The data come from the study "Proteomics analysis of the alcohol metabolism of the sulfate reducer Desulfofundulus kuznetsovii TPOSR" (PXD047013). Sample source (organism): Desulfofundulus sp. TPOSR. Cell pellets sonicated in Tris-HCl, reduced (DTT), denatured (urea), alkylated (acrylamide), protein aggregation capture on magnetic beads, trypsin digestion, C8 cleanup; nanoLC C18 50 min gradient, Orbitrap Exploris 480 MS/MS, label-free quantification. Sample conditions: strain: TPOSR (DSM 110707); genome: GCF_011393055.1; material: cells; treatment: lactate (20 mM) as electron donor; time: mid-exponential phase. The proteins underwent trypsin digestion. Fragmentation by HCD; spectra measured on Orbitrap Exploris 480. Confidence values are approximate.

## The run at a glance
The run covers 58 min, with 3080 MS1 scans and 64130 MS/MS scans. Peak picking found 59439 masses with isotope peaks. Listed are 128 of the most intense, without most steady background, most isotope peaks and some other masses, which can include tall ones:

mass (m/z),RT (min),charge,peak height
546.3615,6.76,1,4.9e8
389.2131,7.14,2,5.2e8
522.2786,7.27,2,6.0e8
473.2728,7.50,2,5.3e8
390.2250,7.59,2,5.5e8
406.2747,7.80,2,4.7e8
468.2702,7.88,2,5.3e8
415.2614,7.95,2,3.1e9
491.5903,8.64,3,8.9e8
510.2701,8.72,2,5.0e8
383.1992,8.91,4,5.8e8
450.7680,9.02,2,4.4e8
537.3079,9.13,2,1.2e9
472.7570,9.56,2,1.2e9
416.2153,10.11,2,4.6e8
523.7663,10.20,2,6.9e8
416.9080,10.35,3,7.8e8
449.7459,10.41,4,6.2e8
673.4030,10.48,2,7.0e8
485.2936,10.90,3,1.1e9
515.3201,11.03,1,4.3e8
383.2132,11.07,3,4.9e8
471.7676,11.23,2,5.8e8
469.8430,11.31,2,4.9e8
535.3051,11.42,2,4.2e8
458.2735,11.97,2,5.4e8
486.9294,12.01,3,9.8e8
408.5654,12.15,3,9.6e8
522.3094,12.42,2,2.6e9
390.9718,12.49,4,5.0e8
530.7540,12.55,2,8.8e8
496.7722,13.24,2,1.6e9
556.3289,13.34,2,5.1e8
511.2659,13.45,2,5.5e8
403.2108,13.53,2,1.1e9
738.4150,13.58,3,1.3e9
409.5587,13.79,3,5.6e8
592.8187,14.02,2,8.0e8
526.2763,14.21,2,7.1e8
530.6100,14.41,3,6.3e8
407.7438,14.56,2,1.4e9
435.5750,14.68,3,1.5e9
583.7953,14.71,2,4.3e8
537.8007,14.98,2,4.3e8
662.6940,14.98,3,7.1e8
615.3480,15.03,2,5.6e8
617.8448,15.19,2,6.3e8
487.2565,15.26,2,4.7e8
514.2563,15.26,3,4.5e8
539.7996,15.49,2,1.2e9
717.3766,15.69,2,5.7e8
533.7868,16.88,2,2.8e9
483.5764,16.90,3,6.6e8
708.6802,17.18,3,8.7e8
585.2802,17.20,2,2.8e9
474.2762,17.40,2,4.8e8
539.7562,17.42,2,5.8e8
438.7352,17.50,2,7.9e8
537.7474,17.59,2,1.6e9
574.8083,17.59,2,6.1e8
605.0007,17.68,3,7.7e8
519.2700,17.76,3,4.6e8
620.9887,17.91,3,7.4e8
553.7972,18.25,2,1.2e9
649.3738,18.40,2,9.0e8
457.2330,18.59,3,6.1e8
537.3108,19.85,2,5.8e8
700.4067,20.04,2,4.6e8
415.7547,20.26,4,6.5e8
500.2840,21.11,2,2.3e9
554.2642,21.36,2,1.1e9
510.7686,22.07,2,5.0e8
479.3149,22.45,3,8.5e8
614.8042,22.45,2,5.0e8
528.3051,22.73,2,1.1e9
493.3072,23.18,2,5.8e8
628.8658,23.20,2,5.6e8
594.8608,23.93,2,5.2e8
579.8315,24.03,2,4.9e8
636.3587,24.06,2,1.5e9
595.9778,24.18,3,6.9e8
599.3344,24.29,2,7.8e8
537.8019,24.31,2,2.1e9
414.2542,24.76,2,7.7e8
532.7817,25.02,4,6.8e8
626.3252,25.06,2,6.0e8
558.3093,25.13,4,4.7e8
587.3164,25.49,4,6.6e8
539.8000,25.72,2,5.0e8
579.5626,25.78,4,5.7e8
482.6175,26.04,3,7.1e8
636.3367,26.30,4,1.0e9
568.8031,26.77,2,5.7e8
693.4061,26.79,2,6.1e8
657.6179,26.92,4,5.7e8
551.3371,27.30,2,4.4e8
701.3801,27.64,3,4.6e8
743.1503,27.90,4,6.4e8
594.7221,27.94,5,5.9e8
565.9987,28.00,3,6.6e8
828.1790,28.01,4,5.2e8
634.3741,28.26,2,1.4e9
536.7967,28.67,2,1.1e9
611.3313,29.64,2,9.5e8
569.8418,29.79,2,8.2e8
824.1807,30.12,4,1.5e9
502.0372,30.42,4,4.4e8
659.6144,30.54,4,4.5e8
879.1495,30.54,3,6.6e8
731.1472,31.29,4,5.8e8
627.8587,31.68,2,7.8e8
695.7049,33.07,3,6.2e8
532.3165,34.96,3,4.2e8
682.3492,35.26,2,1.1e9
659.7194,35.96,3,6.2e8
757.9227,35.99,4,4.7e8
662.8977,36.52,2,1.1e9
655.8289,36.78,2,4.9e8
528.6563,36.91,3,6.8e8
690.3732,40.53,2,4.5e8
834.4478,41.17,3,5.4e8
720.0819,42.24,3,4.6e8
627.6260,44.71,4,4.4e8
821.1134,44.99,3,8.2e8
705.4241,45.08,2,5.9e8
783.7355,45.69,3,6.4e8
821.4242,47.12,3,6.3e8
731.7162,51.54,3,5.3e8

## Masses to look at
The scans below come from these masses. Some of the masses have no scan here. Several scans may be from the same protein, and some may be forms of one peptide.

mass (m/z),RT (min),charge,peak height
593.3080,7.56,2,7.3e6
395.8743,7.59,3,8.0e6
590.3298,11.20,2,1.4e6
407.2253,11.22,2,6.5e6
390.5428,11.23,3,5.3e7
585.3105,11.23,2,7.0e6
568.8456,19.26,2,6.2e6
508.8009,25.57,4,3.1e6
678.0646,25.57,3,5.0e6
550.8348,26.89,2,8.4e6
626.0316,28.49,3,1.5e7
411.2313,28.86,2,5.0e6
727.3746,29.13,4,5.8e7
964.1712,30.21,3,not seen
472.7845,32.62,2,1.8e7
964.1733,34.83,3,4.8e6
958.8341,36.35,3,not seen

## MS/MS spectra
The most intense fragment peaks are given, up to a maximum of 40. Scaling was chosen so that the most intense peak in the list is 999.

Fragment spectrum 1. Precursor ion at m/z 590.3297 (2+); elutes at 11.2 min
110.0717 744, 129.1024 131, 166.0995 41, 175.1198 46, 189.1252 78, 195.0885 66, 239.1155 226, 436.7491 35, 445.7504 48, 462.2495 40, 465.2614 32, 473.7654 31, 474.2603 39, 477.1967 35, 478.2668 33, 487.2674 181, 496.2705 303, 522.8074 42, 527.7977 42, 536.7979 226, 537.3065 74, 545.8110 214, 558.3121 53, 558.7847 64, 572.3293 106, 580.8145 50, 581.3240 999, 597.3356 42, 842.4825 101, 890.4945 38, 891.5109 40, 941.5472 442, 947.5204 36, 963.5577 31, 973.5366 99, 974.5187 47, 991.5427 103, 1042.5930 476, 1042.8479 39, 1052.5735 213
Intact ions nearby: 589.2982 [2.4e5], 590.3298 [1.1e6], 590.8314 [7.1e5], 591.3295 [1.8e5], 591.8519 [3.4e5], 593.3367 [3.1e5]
Putative peptide: HTVERPVATVA
Chance of being right: 99%
Alternative assignments: -
Source protein: Glycolate oxidase iron-sulfur subunit (SAMN02745219_02945, A0A1M6KQL2, Desulfofundulus thermosubterraneus)
Peaks accounted for: imm. H (110.07); y2 (189.13); b2 (239.12); b8-H2O^2 (436.75); b8^2 (445.75); b9-H2O^2 (487.27); b9^2 (496.27); b10-H2O^2 (536.80); b10^2 (545.81); p-H2O^2 (581.32); y8 (842.48); b8 (890.49); y9 (941.55); b9-H2O (973.54); b9-NH3 (974.52); b9 (991.54); y10 (1042.59)

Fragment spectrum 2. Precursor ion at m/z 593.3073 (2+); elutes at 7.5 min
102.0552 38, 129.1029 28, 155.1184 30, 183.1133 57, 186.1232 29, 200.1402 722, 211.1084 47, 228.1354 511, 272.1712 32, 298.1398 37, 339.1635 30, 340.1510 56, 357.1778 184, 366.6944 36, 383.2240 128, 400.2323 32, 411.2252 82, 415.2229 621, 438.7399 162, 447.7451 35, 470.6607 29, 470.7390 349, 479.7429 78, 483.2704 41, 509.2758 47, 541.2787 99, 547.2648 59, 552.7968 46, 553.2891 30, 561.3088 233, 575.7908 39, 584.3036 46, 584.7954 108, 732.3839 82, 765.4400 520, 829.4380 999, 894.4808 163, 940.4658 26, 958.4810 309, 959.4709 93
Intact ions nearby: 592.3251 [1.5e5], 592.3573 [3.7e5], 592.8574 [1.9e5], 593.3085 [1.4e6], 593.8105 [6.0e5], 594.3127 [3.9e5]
Putative peptide: NIEPGKM[Oxidation]QPR
Chance of being right: 99%
Alternative assignments: -
Source protein: Glycolate oxidase iron-sulfur subunit (SAMN02745219_02945, A0A1M6KQL2, Desulfofundulus thermosubterraneus)
Peaks accounted for: imm. E (102.06); internal-GK (186.12); a2 (200.14); b2-NH3 (211.11); b2 (228.14); y2 (272.17); b3-H2O (339.16); b3-NH3 (340.15); b3 (357.18); y6^2 (366.69); y7-CH4SO^2 (383.22); y3 (400.23); y7^2 (415.22); y8-CH4SO^2 (447.75); y8-H2O^2 (470.74); y8^2 (479.74); y4-CH4SO (483.27); y4 (547.26); p-CH4SO^2 (561.31); p-H2O^2 (584.30); p-NH3^2 (584.80); y6 (732.38); y7-CH4SO (765.44); y7 (829.44); y8-CH4SO (894.48); y8-H2O (940.47); y8 (958.48)

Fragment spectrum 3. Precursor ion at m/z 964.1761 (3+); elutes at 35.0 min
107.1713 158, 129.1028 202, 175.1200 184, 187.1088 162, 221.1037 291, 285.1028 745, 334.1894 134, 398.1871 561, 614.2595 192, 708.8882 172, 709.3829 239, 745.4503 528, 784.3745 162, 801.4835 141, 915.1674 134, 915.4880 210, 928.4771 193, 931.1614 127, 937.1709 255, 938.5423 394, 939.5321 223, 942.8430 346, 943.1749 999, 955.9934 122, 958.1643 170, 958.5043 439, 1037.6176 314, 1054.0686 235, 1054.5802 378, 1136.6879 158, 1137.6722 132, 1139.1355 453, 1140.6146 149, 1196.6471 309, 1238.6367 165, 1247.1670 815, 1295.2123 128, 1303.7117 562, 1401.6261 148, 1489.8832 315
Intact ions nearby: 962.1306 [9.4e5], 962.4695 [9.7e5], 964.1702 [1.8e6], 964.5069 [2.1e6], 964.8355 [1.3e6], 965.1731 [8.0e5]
Putative peptide: M[Oxidation]HLTDGLTQEQMPQKVVHTVELLAR
Chance of being right: 99%
Alternative assignments: -
Source protein: Glycolate oxidase iron-sulfur subunit (SAMN02745219_02945, A0A1M6KQL2, Desulfofundulus thermosubterraneus)
Peaks accounted for: y1 (175.12); b2-CH4SO (221.10); b2 (285.10); b3-CH4SO (334.19); b3 (398.19); b5 (614.26); y13^2 (745.45); b7 (784.37); y7 (801.48); y24^3 (915.17); y8 (938.54); y16^2 (939.53); p-CH4SO^3 (942.84); p-CH4SO^3 isotope (943.17); p-H2O^3 (958.16); p-NH3^3 (958.50); y9 (1037.62); y18^2 (1054.07); y10 (1136.69); y20^2 (1139.14); y21^2 (1196.65); y22-NH3^2 (1238.64); y22^2 (1247.17); y23-NH3^2 (1295.21); y23^2 (1303.71); b12 (1401.63); y13 (1489.88)

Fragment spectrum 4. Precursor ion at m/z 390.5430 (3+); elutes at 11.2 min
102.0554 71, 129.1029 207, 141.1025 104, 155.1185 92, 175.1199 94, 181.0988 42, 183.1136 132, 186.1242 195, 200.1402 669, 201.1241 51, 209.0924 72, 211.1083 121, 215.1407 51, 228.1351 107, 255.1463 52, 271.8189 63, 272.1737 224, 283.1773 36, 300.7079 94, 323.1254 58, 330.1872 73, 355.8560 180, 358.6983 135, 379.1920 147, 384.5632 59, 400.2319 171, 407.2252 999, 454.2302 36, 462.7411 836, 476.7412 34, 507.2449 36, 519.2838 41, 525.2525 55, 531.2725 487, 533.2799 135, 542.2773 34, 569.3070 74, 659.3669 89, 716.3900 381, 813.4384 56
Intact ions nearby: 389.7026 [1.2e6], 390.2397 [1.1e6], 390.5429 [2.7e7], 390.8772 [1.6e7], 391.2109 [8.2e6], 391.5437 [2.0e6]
Relative to scan 2, this peptide measures about 15.99 Da lighter. Shared peaks include that scan's b2, y2 and y3. Moved by the same mass, divided by the ion's charge: that scan's y4 to 531.27, y6 to 716.39, y6^2 to 358.70, y7 to 813.44, y7^2 to 407.23.
Putative peptide: NIEPGKMQPR
Chance of being right: 99%
Alternative assignments: -
Source protein: Glycolate oxidase iron-sulfur subunit (SAMN02745219_02945, A0A1M6KQL2, Desulfofundulus thermosubterraneus)
Peaks accounted for: imm. E (102.06); y1 (175.12); internal-GK (186.12); a2 (200.14); b2-NH3 (211.11); b2 (228.14); y2-NH3 (255.15); y7^3 (271.82); y2 (272.17); internal-PGK (283.18); y5^2 (330.19); y6^2 (358.70); y3 (400.23); y7^2 (407.23); b4 (454.23); y8-H2O^2 (462.74); y9-H2O^2 (519.28); y4 (531.27); internal-PGKMQ (542.28); y5 (659.37); y6 (716.39); y7 (813.44)

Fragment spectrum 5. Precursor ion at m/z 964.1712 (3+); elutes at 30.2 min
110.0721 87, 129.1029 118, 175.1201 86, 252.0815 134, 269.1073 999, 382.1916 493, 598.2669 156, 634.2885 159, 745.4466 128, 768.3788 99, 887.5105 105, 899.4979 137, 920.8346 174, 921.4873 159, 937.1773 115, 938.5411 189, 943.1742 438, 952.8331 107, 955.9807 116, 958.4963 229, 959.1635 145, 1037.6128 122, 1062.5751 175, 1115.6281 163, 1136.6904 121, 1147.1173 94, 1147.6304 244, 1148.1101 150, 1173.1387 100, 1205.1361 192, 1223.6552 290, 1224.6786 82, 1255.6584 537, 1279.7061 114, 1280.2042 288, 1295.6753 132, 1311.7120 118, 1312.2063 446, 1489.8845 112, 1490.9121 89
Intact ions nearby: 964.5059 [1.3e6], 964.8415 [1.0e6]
Same precursor as scan 3, but 5 min earlier. A modification may sit on another residue here, which would move the fragments between the two sites. Shared peaks include that scan's y1, y8, y9, y10, y13 and y13^2.
Putative peptide: MHLTDGLTQEQM[Oxidation]PQKVVHTVELLAR
Chance of being right: 90%
Alternative assignments: -
Source protein: Glycolate oxidase iron-sulfur subunit (SAMN02745219_02945, A0A1M6KQL2, Desulfofundulus thermosubterraneus)
Peaks accounted for: imm. H (110.07); y1 (175.12); b2 (269.11); b3 (382.19); b5 (598.27); y13^2 (745.45); b7 (768.38); y8 (938.54); p-NH3^3 (958.50); y9 (1037.61); y10 (1136.69); y20^2 (1147.12); y23-CH4SO^2 (1279.71); y23-CH4SO^2 isotope (1280.20); y23^2 (1311.71); y13 (1489.88)

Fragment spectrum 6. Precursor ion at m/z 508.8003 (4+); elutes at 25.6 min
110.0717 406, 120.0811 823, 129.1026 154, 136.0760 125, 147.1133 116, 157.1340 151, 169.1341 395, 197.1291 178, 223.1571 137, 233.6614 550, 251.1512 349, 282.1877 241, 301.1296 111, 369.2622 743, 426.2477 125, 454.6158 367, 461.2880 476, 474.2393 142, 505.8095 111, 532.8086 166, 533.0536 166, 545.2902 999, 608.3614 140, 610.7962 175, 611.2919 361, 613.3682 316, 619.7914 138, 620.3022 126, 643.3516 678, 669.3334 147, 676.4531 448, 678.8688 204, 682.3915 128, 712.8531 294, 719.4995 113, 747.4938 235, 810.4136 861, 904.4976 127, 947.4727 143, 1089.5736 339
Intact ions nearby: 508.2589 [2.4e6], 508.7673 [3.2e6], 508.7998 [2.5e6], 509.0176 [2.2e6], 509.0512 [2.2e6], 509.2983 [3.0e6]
Putative peptide: RIVPPLAPVPFRDQVAEK
Chance of being right: 90%
Alternative assignments: -
Source protein: Glycolate oxidase iron-sulfur subunit (SAMN02745219_02945, A0A1M6KQL2, Desulfofundulus thermosubterraneus)
Peaks accounted for: imm. F (120.08); y1-H2O (129.10); y1 (147.11); internal-VP-CO (169.13); internal-VP (197.13); b4^2 (233.66); b5^2 (282.19); b3 (369.26); y9^2 (545.29); y11^2 (643.35); b6 (676.45); y12^2 (678.87); a7 (719.50); b7 (747.49); y9 (1089.57)

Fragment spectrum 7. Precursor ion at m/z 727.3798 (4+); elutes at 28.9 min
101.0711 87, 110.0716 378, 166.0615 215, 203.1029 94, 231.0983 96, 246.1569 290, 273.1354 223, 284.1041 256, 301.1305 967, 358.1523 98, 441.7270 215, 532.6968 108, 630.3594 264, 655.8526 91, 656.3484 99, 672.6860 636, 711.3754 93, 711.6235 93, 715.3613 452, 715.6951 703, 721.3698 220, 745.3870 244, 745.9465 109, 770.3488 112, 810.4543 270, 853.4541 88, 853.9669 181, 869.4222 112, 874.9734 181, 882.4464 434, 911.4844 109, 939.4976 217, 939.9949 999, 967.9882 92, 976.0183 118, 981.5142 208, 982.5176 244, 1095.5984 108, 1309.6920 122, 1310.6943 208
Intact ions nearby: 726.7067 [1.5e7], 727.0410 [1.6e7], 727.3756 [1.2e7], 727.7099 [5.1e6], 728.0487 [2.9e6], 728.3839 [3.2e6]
Putative peptide: M[Oxidation]HLTDGLTQEQM[Oxidation]PQKVVHTVELLAR
Chance of being right: 60%
Alternative assignments: -
Source protein: Glycolate oxidase iron-sulfur subunit (SAMN02745219_02945, A0A1M6KQL2, Desulfofundulus thermosubterraneus), if the peptide is right
Peaks accounted for: imm. Q (101.07); imm. H (110.07); y2 (246.16); p-CH4SO^4 (711.38); p-CH4SO^4 isotope (711.62); y14-NH3^2 (810.45)

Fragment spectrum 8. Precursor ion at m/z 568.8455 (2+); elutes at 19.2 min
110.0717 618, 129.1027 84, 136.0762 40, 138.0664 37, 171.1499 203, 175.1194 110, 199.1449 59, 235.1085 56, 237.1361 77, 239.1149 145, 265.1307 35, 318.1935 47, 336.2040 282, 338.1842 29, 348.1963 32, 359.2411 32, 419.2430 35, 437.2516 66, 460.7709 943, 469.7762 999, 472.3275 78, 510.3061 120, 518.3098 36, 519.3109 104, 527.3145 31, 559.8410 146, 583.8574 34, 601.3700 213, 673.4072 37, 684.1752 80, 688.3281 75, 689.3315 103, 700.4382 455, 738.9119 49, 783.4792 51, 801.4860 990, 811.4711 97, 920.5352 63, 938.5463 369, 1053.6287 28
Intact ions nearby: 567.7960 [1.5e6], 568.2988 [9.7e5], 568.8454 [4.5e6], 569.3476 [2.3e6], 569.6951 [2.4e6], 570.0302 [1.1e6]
Against scan 3, the neutral mass is about 1753.83 Da lighter. Recurring here: scan 3's y1, y7 and y8.
Putative peptide: VVHTVELLAR
Chance of being right: 99%
Alternative assignments: -
Source protein: Glycolate oxidase iron-sulfur subunit (SAMN02745219_02945, A0A1M6KQL2, Desulfofundulus thermosubterraneus)
Peaks accounted for: imm. H (110.07); a2 (171.15); y1 (175.12); b2 (199.14); internal-VH (237.14); internal-HT (239.11); b3-H2O (318.19); b3 (336.20); internal-VHT (338.18); y3 (359.24); b4-H2O (419.24); b4 (437.25); y8-H2O^2 (460.77); y8^2 (469.78); y4 (472.33); y9-H2O^2 (510.31); b5-H2O (518.31); y9^2 (519.31); p-H2O^2 (559.84); y5 (601.37); y6 (700.44); y7-H2O (783.48); y7 (801.49); y8-H2O (920.54); y8 (938.55)

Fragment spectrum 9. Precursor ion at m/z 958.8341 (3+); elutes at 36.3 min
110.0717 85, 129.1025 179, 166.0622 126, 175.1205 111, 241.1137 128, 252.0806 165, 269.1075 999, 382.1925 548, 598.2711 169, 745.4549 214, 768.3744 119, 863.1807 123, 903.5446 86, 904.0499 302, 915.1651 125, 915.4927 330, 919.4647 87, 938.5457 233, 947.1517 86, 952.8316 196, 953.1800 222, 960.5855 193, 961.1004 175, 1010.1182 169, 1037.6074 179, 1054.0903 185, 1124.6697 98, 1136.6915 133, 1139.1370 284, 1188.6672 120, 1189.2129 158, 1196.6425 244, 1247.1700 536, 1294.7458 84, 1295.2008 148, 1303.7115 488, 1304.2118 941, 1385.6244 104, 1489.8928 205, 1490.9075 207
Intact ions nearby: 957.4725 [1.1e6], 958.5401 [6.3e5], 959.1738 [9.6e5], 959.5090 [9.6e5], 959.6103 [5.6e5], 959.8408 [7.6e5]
Against scan 5, the neutral mass is about 16.01 Da lighter. Recurring here: that scan's b5, b7, y1, y8, y9, y10, y13 and y13^2. Moved by the same mass, divided by the ion's charge: that scan's y20^2 to 1139.14, y23^2 to 1303.71.
Putative peptide: MHLTDGLTQEQMPQKVVHTVELLAR
Chance of being right: 90%
Alternative assignments: -
Source protein: Glycolate oxidase iron-sulfur subunit (SAMN02745219_02945, A0A1M6KQL2, Desulfofundulus thermosubterraneus)
Peaks accounted for: imm. H (110.07); y1 (175.12); a2 (241.11); b2 (269.11); b3 (382.19); b5 (598.27); y13^2 (745.45); b7 (768.37); y24^3 (915.17); y24^3 isotope (915.49); b16^2 (919.46); y8 (938.55); p-H2O^3 (952.83); p-NH3^3 (953.18); y9 (1037.61); y18^2 (1054.09); y10 (1136.69); y20^2 (1139.14); y21^2 (1196.64); y22^2 (1247.17); y23-NH3^2 (1295.20); y23^2 (1303.71); y23^2 isotope (1304.21); b12 (1385.62); y13 (1489.89); y13 isotope (1490.91)

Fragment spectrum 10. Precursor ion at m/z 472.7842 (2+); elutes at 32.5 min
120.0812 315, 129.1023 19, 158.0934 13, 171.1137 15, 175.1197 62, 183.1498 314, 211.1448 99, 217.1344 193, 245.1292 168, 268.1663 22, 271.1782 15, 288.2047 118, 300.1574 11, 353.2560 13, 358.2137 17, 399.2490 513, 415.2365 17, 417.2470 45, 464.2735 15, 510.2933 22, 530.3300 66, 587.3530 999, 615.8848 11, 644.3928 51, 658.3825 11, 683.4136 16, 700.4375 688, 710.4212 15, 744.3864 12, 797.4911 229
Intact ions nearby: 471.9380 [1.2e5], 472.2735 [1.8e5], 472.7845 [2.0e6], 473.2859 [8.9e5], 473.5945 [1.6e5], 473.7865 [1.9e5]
Putative peptide: FPIGLELR
Chance of being right: 99%
Alternative assignments: -
Source protein: Glycolate oxidase iron-sulfur subunit (SAMN02745219_02945, A0A1M6KQL2, Desulfofundulus thermosubterraneus)
Peaks accounted for: imm. F (120.08); y1-NH3 (158.09); internal-IG (171.11); y1 (175.12); internal-PI-CO (183.15); internal-PI (211.14); a2 (217.13); b2 (245.13); internal-PIG (268.17); y2-NH3 (271.18); y2 (288.20); internal-GLE (300.16); b3 (358.21); y7^2 (399.25); b4 (415.24); y3 (417.25); p-NH3^2 (464.27); internal-PIGLE (510.29); y4 (530.33); y5 (587.35); y6-NH3 (683.41); y6 (700.44); y7 (797.49)

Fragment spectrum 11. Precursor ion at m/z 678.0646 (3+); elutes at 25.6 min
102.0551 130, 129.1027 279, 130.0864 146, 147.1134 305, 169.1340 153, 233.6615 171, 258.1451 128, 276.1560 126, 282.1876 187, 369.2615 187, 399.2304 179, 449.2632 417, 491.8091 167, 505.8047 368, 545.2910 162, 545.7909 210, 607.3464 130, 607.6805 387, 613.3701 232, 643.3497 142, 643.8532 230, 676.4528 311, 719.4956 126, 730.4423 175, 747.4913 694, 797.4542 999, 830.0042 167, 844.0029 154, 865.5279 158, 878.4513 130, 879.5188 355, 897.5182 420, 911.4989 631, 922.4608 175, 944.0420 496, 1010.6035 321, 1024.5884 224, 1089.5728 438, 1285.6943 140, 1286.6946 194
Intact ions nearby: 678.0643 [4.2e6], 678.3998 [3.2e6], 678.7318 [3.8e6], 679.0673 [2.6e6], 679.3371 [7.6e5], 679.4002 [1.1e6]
The same neutral mass as scan 6, at another charge and at about the same time. Recurring here: that scan's b4^2, b5^2, b6, b7, y1, y9, y9^2 and y11^2.
Putative peptide: RIVPPLAPVPFRDQVAEK
Chance of being right: 90%
Alternative assignments: -
Source protein: Glycolate oxidase iron-sulfur subunit (SAMN02745219_02945, A0A1M6KQL2, Desulfofundulus thermosubterraneus)
Peaks accounted for: imm. E (102.06); y1-H2O (129.10); y1-NH3 (130.09); y1 (147.11); b4^2 (233.66); y2-H2O (258.15); y2 (276.16); b5^2 (282.19); b3 (369.26); y9^2 (545.29); y9^2 isotope (545.79); y11^2 (643.35); b6 (676.45); a7 (719.50); b7 (747.49); y9 (1089.57); y11 (1285.69); y11 isotope (1286.69)

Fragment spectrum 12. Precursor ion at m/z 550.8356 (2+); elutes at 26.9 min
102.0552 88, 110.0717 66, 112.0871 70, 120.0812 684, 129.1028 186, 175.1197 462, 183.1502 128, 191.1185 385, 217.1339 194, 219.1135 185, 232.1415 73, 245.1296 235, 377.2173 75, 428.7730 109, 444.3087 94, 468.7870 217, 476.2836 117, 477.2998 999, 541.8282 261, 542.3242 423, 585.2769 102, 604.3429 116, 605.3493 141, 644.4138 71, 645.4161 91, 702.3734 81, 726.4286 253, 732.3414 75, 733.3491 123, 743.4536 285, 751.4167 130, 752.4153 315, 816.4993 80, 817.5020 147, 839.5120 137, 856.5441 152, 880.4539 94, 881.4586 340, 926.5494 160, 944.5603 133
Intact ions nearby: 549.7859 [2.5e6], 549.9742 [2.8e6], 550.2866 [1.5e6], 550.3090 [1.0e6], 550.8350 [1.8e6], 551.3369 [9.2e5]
Against scan 10, the neutral mass is about 156.10 Da heavier. The peaks in common include scan 10's b2 and y1. Moved by the same mass, divided by the ion's charge: scan 10's y2 to 444.31 (y3 here), y5 to 743.45 (y6 here), y6 to 856.54 (y7 here), y7^2 to 477.30 (y8^2 here).
Putative peptide: FPIGLELRR
Chance of being right: 99%
Alternative assignments: -
Source protein: Glycolate oxidase iron-sulfur subunit (SAMN02745219_02945, A0A1M6KQL2, Desulfofundulus thermosubterraneus)
Peaks accounted for: imm. E (102.06); imm. R-NH3 (112.09); imm. F (120.08); y1 (175.12); a2 (217.13); b2 (245.13); y7^2 (428.77); y3 (444.31); y8-NH3^2 (468.79); y8^2 (477.30); p-H2O^2 (541.83); p-NH3^2 (542.32); y6-NH3 (726.43); y6 (743.45); y7-NH3 (839.51); y7 (856.54); b8 (926.55)
Another precursor seems to contribute: RQDGQFVTAGSILVR (3+), giving b5 (585.28); y6 (644.41); b6 (732.34); y8 (816.50)

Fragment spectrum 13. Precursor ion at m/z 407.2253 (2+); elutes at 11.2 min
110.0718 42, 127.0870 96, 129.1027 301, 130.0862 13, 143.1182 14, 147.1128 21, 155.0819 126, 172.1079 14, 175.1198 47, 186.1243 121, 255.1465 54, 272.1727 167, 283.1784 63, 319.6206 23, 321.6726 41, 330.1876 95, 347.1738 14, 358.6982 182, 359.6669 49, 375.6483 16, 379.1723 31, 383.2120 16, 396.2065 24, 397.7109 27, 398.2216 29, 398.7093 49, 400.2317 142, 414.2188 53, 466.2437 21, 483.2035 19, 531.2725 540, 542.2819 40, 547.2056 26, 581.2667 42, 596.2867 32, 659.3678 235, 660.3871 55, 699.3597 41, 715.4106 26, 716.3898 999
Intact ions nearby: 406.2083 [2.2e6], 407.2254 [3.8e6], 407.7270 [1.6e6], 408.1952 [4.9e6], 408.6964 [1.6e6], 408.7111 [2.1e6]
Relative to scan 4, the neutral mass is about 356.17 Da lighter. The two peak together, so the shorter may have broken off the longer in the ion source. The peaks in common include scan 4's y1, y2, y3, y4, y5, y5^2, y6 and y6^2.
Putative peptide: PGKMQPR
Chance of being right: 99%
Alternative assignments: -
Source protein: Glycolate oxidase iron-sulfur subunit (SAMN02745219_02945, A0A1M6KQL2, Desulfofundulus thermosubterraneus)
Peaks accounted for: a2 (127.09); b2 (155.08); y1 (175.12); internal-GK (186.12); y2-NH3 (255.15); y2 (272.17); b3 (283.18); y5-NH3^2 (321.67); y5^2 (330.19); y6^2 (358.70); b4-H2O (396.21); p-H2O^2 (398.22); p-NH3^2 (398.71); y3 (400.23); b4 (414.22); y4 (531.27); b5 (542.28); y5 (659.37); y6-NH3 (699.36); y6 (716.39)

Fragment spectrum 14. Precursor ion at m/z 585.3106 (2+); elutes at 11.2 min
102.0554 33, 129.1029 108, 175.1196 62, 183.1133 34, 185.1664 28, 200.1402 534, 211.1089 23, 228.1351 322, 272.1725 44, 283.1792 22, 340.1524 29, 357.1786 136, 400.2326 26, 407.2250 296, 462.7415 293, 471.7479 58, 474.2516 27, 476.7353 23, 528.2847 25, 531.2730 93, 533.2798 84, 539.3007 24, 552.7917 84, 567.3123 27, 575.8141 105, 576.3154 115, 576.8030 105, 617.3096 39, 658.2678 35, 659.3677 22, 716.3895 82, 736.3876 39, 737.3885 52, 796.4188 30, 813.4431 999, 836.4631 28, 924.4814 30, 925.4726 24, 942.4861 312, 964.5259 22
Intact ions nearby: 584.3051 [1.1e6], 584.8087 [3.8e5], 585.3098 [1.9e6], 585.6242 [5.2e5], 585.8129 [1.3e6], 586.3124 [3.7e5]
The same neutral mass as scan 4, in a different charge state and at about the same time. Recurring here: that scan's y1, y2, y3, y4, y5, y6, y7 and y7^2.
Putative peptide: NIEPGKMQPR
Chance of being right: 99%
Alternative assignments: -
Source protein: Glycolate oxidase iron-sulfur subunit (SAMN02745219_02945, A0A1M6KQL2, Desulfofundulus thermosubterraneus)
Peaks accounted for: imm. E (102.06); y1 (175.12); a2 (200.14); b2-NH3 (211.11); b2 (228.14); y2 (272.17); internal-PGK (283.18); b3-NH3 (340.15); b3 (357.18); y3 (400.23); y7^2 (407.23); y8-H2O^2 (462.74); y8^2 (471.75); y9^2 (528.28); y4 (531.27); p-NH3^2 (576.80); y5 (659.37); y6 (716.39); y7-NH3 (796.42); y7 (813.44); y8-H2O (924.48); y8 (942.49)

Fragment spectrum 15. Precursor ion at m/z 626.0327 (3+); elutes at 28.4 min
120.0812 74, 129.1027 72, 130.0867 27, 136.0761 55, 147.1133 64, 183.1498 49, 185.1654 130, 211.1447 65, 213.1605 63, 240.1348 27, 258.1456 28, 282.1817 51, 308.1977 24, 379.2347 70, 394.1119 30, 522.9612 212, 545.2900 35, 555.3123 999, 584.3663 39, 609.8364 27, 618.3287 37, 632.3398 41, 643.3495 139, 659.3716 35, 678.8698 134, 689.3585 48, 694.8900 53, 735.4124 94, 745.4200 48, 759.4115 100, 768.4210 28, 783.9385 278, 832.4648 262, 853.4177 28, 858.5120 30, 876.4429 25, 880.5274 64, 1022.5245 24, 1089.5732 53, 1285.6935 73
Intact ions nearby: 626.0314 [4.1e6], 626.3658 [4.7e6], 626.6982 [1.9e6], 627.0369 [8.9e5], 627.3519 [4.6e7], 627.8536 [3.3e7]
Relative to scan 11, this peptide measures about 156.10 Da lighter. Recurring here: that scan's y1, y9, y9^2, y11 and y11^2. Shifted by that mass: scan 11's b3 to 213.16 (b2 here).
Putative peptide: IVPPLAPVPFRDQVAEK
Chance of being right: 99%
Alternative assignments: -
Source protein: Glycolate oxidase iron-sulfur subunit (SAMN02745219_02945, A0A1M6KQL2, Desulfofundulus thermosubterraneus)
Peaks accounted for: imm. F (120.08); y1-H2O (129.10); y1-NH3 (130.09); y1 (147.11); internal-PL-CO (183.15); a2 (185.17); internal-PL (211.14); b2 (213.16); y2-H2O (258.15); internal-PLA (282.18); internal-PPL (308.20); internal-PPLA (379.23); y14^3 (522.96); y9^2 (545.29); y15^3 (555.31); y11^2 (643.35); y12^2 (678.87); y13^2 (735.41); y14^2 (783.94); y15^2 (832.46); y9 (1089.57); y11 (1285.69)

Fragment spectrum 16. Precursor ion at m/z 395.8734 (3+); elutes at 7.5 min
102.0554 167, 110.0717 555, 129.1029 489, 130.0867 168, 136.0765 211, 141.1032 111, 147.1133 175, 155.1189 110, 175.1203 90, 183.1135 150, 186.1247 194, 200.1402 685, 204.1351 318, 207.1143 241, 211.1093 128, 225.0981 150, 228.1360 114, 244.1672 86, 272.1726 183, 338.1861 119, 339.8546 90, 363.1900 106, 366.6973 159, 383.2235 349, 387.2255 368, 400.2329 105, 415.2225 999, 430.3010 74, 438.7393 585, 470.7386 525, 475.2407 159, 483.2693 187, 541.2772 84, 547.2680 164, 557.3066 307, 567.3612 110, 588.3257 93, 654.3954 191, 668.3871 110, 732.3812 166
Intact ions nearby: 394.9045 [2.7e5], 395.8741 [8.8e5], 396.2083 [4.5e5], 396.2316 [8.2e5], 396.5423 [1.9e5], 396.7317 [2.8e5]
Same neutral mass as scan 2, in a different charge state and at about the same time. Shared peaks include scan 2's b2, y2, y3, y4, y6, y6^2 and y7^2.
Putative peptide: NIEPGKM[Oxidation]QPR
Chance of being right: 99%
Alternative assignments: -
Source protein: Glycolate oxidase iron-sulfur subunit (SAMN02745219_02945, A0A1M6KQL2, Desulfofundulus thermosubterraneus)
Peaks accounted for: imm. E (102.06); y1 (175.12); a2 (200.14); b2-NH3 (211.11); b2 (228.14); y2 (272.17); y5^2 (338.19); y6^2 (366.70); y7-CH4SO^2 (383.22); y3 (400.23); y7^2 (415.22); y8-H2O^2 (470.74); y4-CH4SO (483.27); y4 (547.27); y6-CH4SO (668.39); y6 (732.38)

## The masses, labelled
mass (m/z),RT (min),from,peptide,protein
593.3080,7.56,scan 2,NIEPGKM[Oxidation]QPR,Glycolate oxidase iron-sulfur subunit (A0A1M6KQL2)
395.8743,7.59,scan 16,NIEPGKM[Oxidation]QPR,Glycolate oxidase iron-sulfur subunit (A0A1M6KQL2)
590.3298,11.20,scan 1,HTVERPVATVA,Glycolate oxidase iron-sulfur subunit (A0A1M6KQL2)
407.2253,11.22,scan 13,PGKMQPR,Glycolate oxidase iron-sulfur subunit (A0A1M6KQL2)
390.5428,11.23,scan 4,NIEPGKMQPR,Glycolate oxidase iron-sulfur subunit (A0A1M6KQL2)
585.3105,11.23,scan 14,NIEPGKMQPR,Glycolate oxidase iron-sulfur subunit (A0A1M6KQL2)
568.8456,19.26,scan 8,VVHTVELLAR,Glycolate oxidase iron-sulfur subunit (A0A1M6KQL2)
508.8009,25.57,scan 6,RIVPPLAPVPFRDQVAEK,Glycolate oxidase iron-sulfur subunit (A0A1M6KQL2)
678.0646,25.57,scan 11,RIVPPLAPVPFRDQVAEK,Glycolate oxidase iron-sulfur subunit (A0A1M6KQL2)
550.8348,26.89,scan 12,FPIGLELRR,Glycolate oxidase iron-sulfur subunit (A0A1M6KQL2)
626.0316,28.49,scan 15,IVPPLAPVPFRDQVAEK,Glycolate oxidase iron-sulfur subunit (A0A1M6KQL2)
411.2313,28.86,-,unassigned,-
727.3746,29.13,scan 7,M[Oxidation]HLTDGLTQEQM[Oxidation]PQKVVHTVELLAR (uncertain),"Glycolate oxidase iron-sulfur subunit (A0A1M6KQL2), if the peptide is right"
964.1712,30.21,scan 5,MHLTDGLTQEQM[Oxidation]PQKVVHTVELLAR,Glycolate oxidase iron-sulfur subunit (A0A1M6KQL2)
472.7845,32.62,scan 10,FPIGLELR,Glycolate oxidase iron-sulfur subunit (A0A1M6KQL2)
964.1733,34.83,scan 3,M[Oxidation]HLTDGLTQEQMPQKVVHTVELLAR,Glycolate oxidase iron-sulfur subunit (A0A1M6KQL2)
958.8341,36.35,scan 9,MHLTDGLTQEQMPQKVVHTVELLAR,Glycolate oxidase iron-sulfur subunit (A0A1M6KQL2)

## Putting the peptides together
- Scans 1, 2, 3, 4, 5, 6, 8, 9, 10, 11, 12, 13, 14, 15 and 16: 9 peptides of Glycolate oxidase iron-sulfur subunit (SAMN02745219_02945, A0A1M6KQL2, Desulfofundulus thermosubterraneus). These scans cover residues 135-181 and 393-417 of its 422 residues. Scan 7 may belong here too.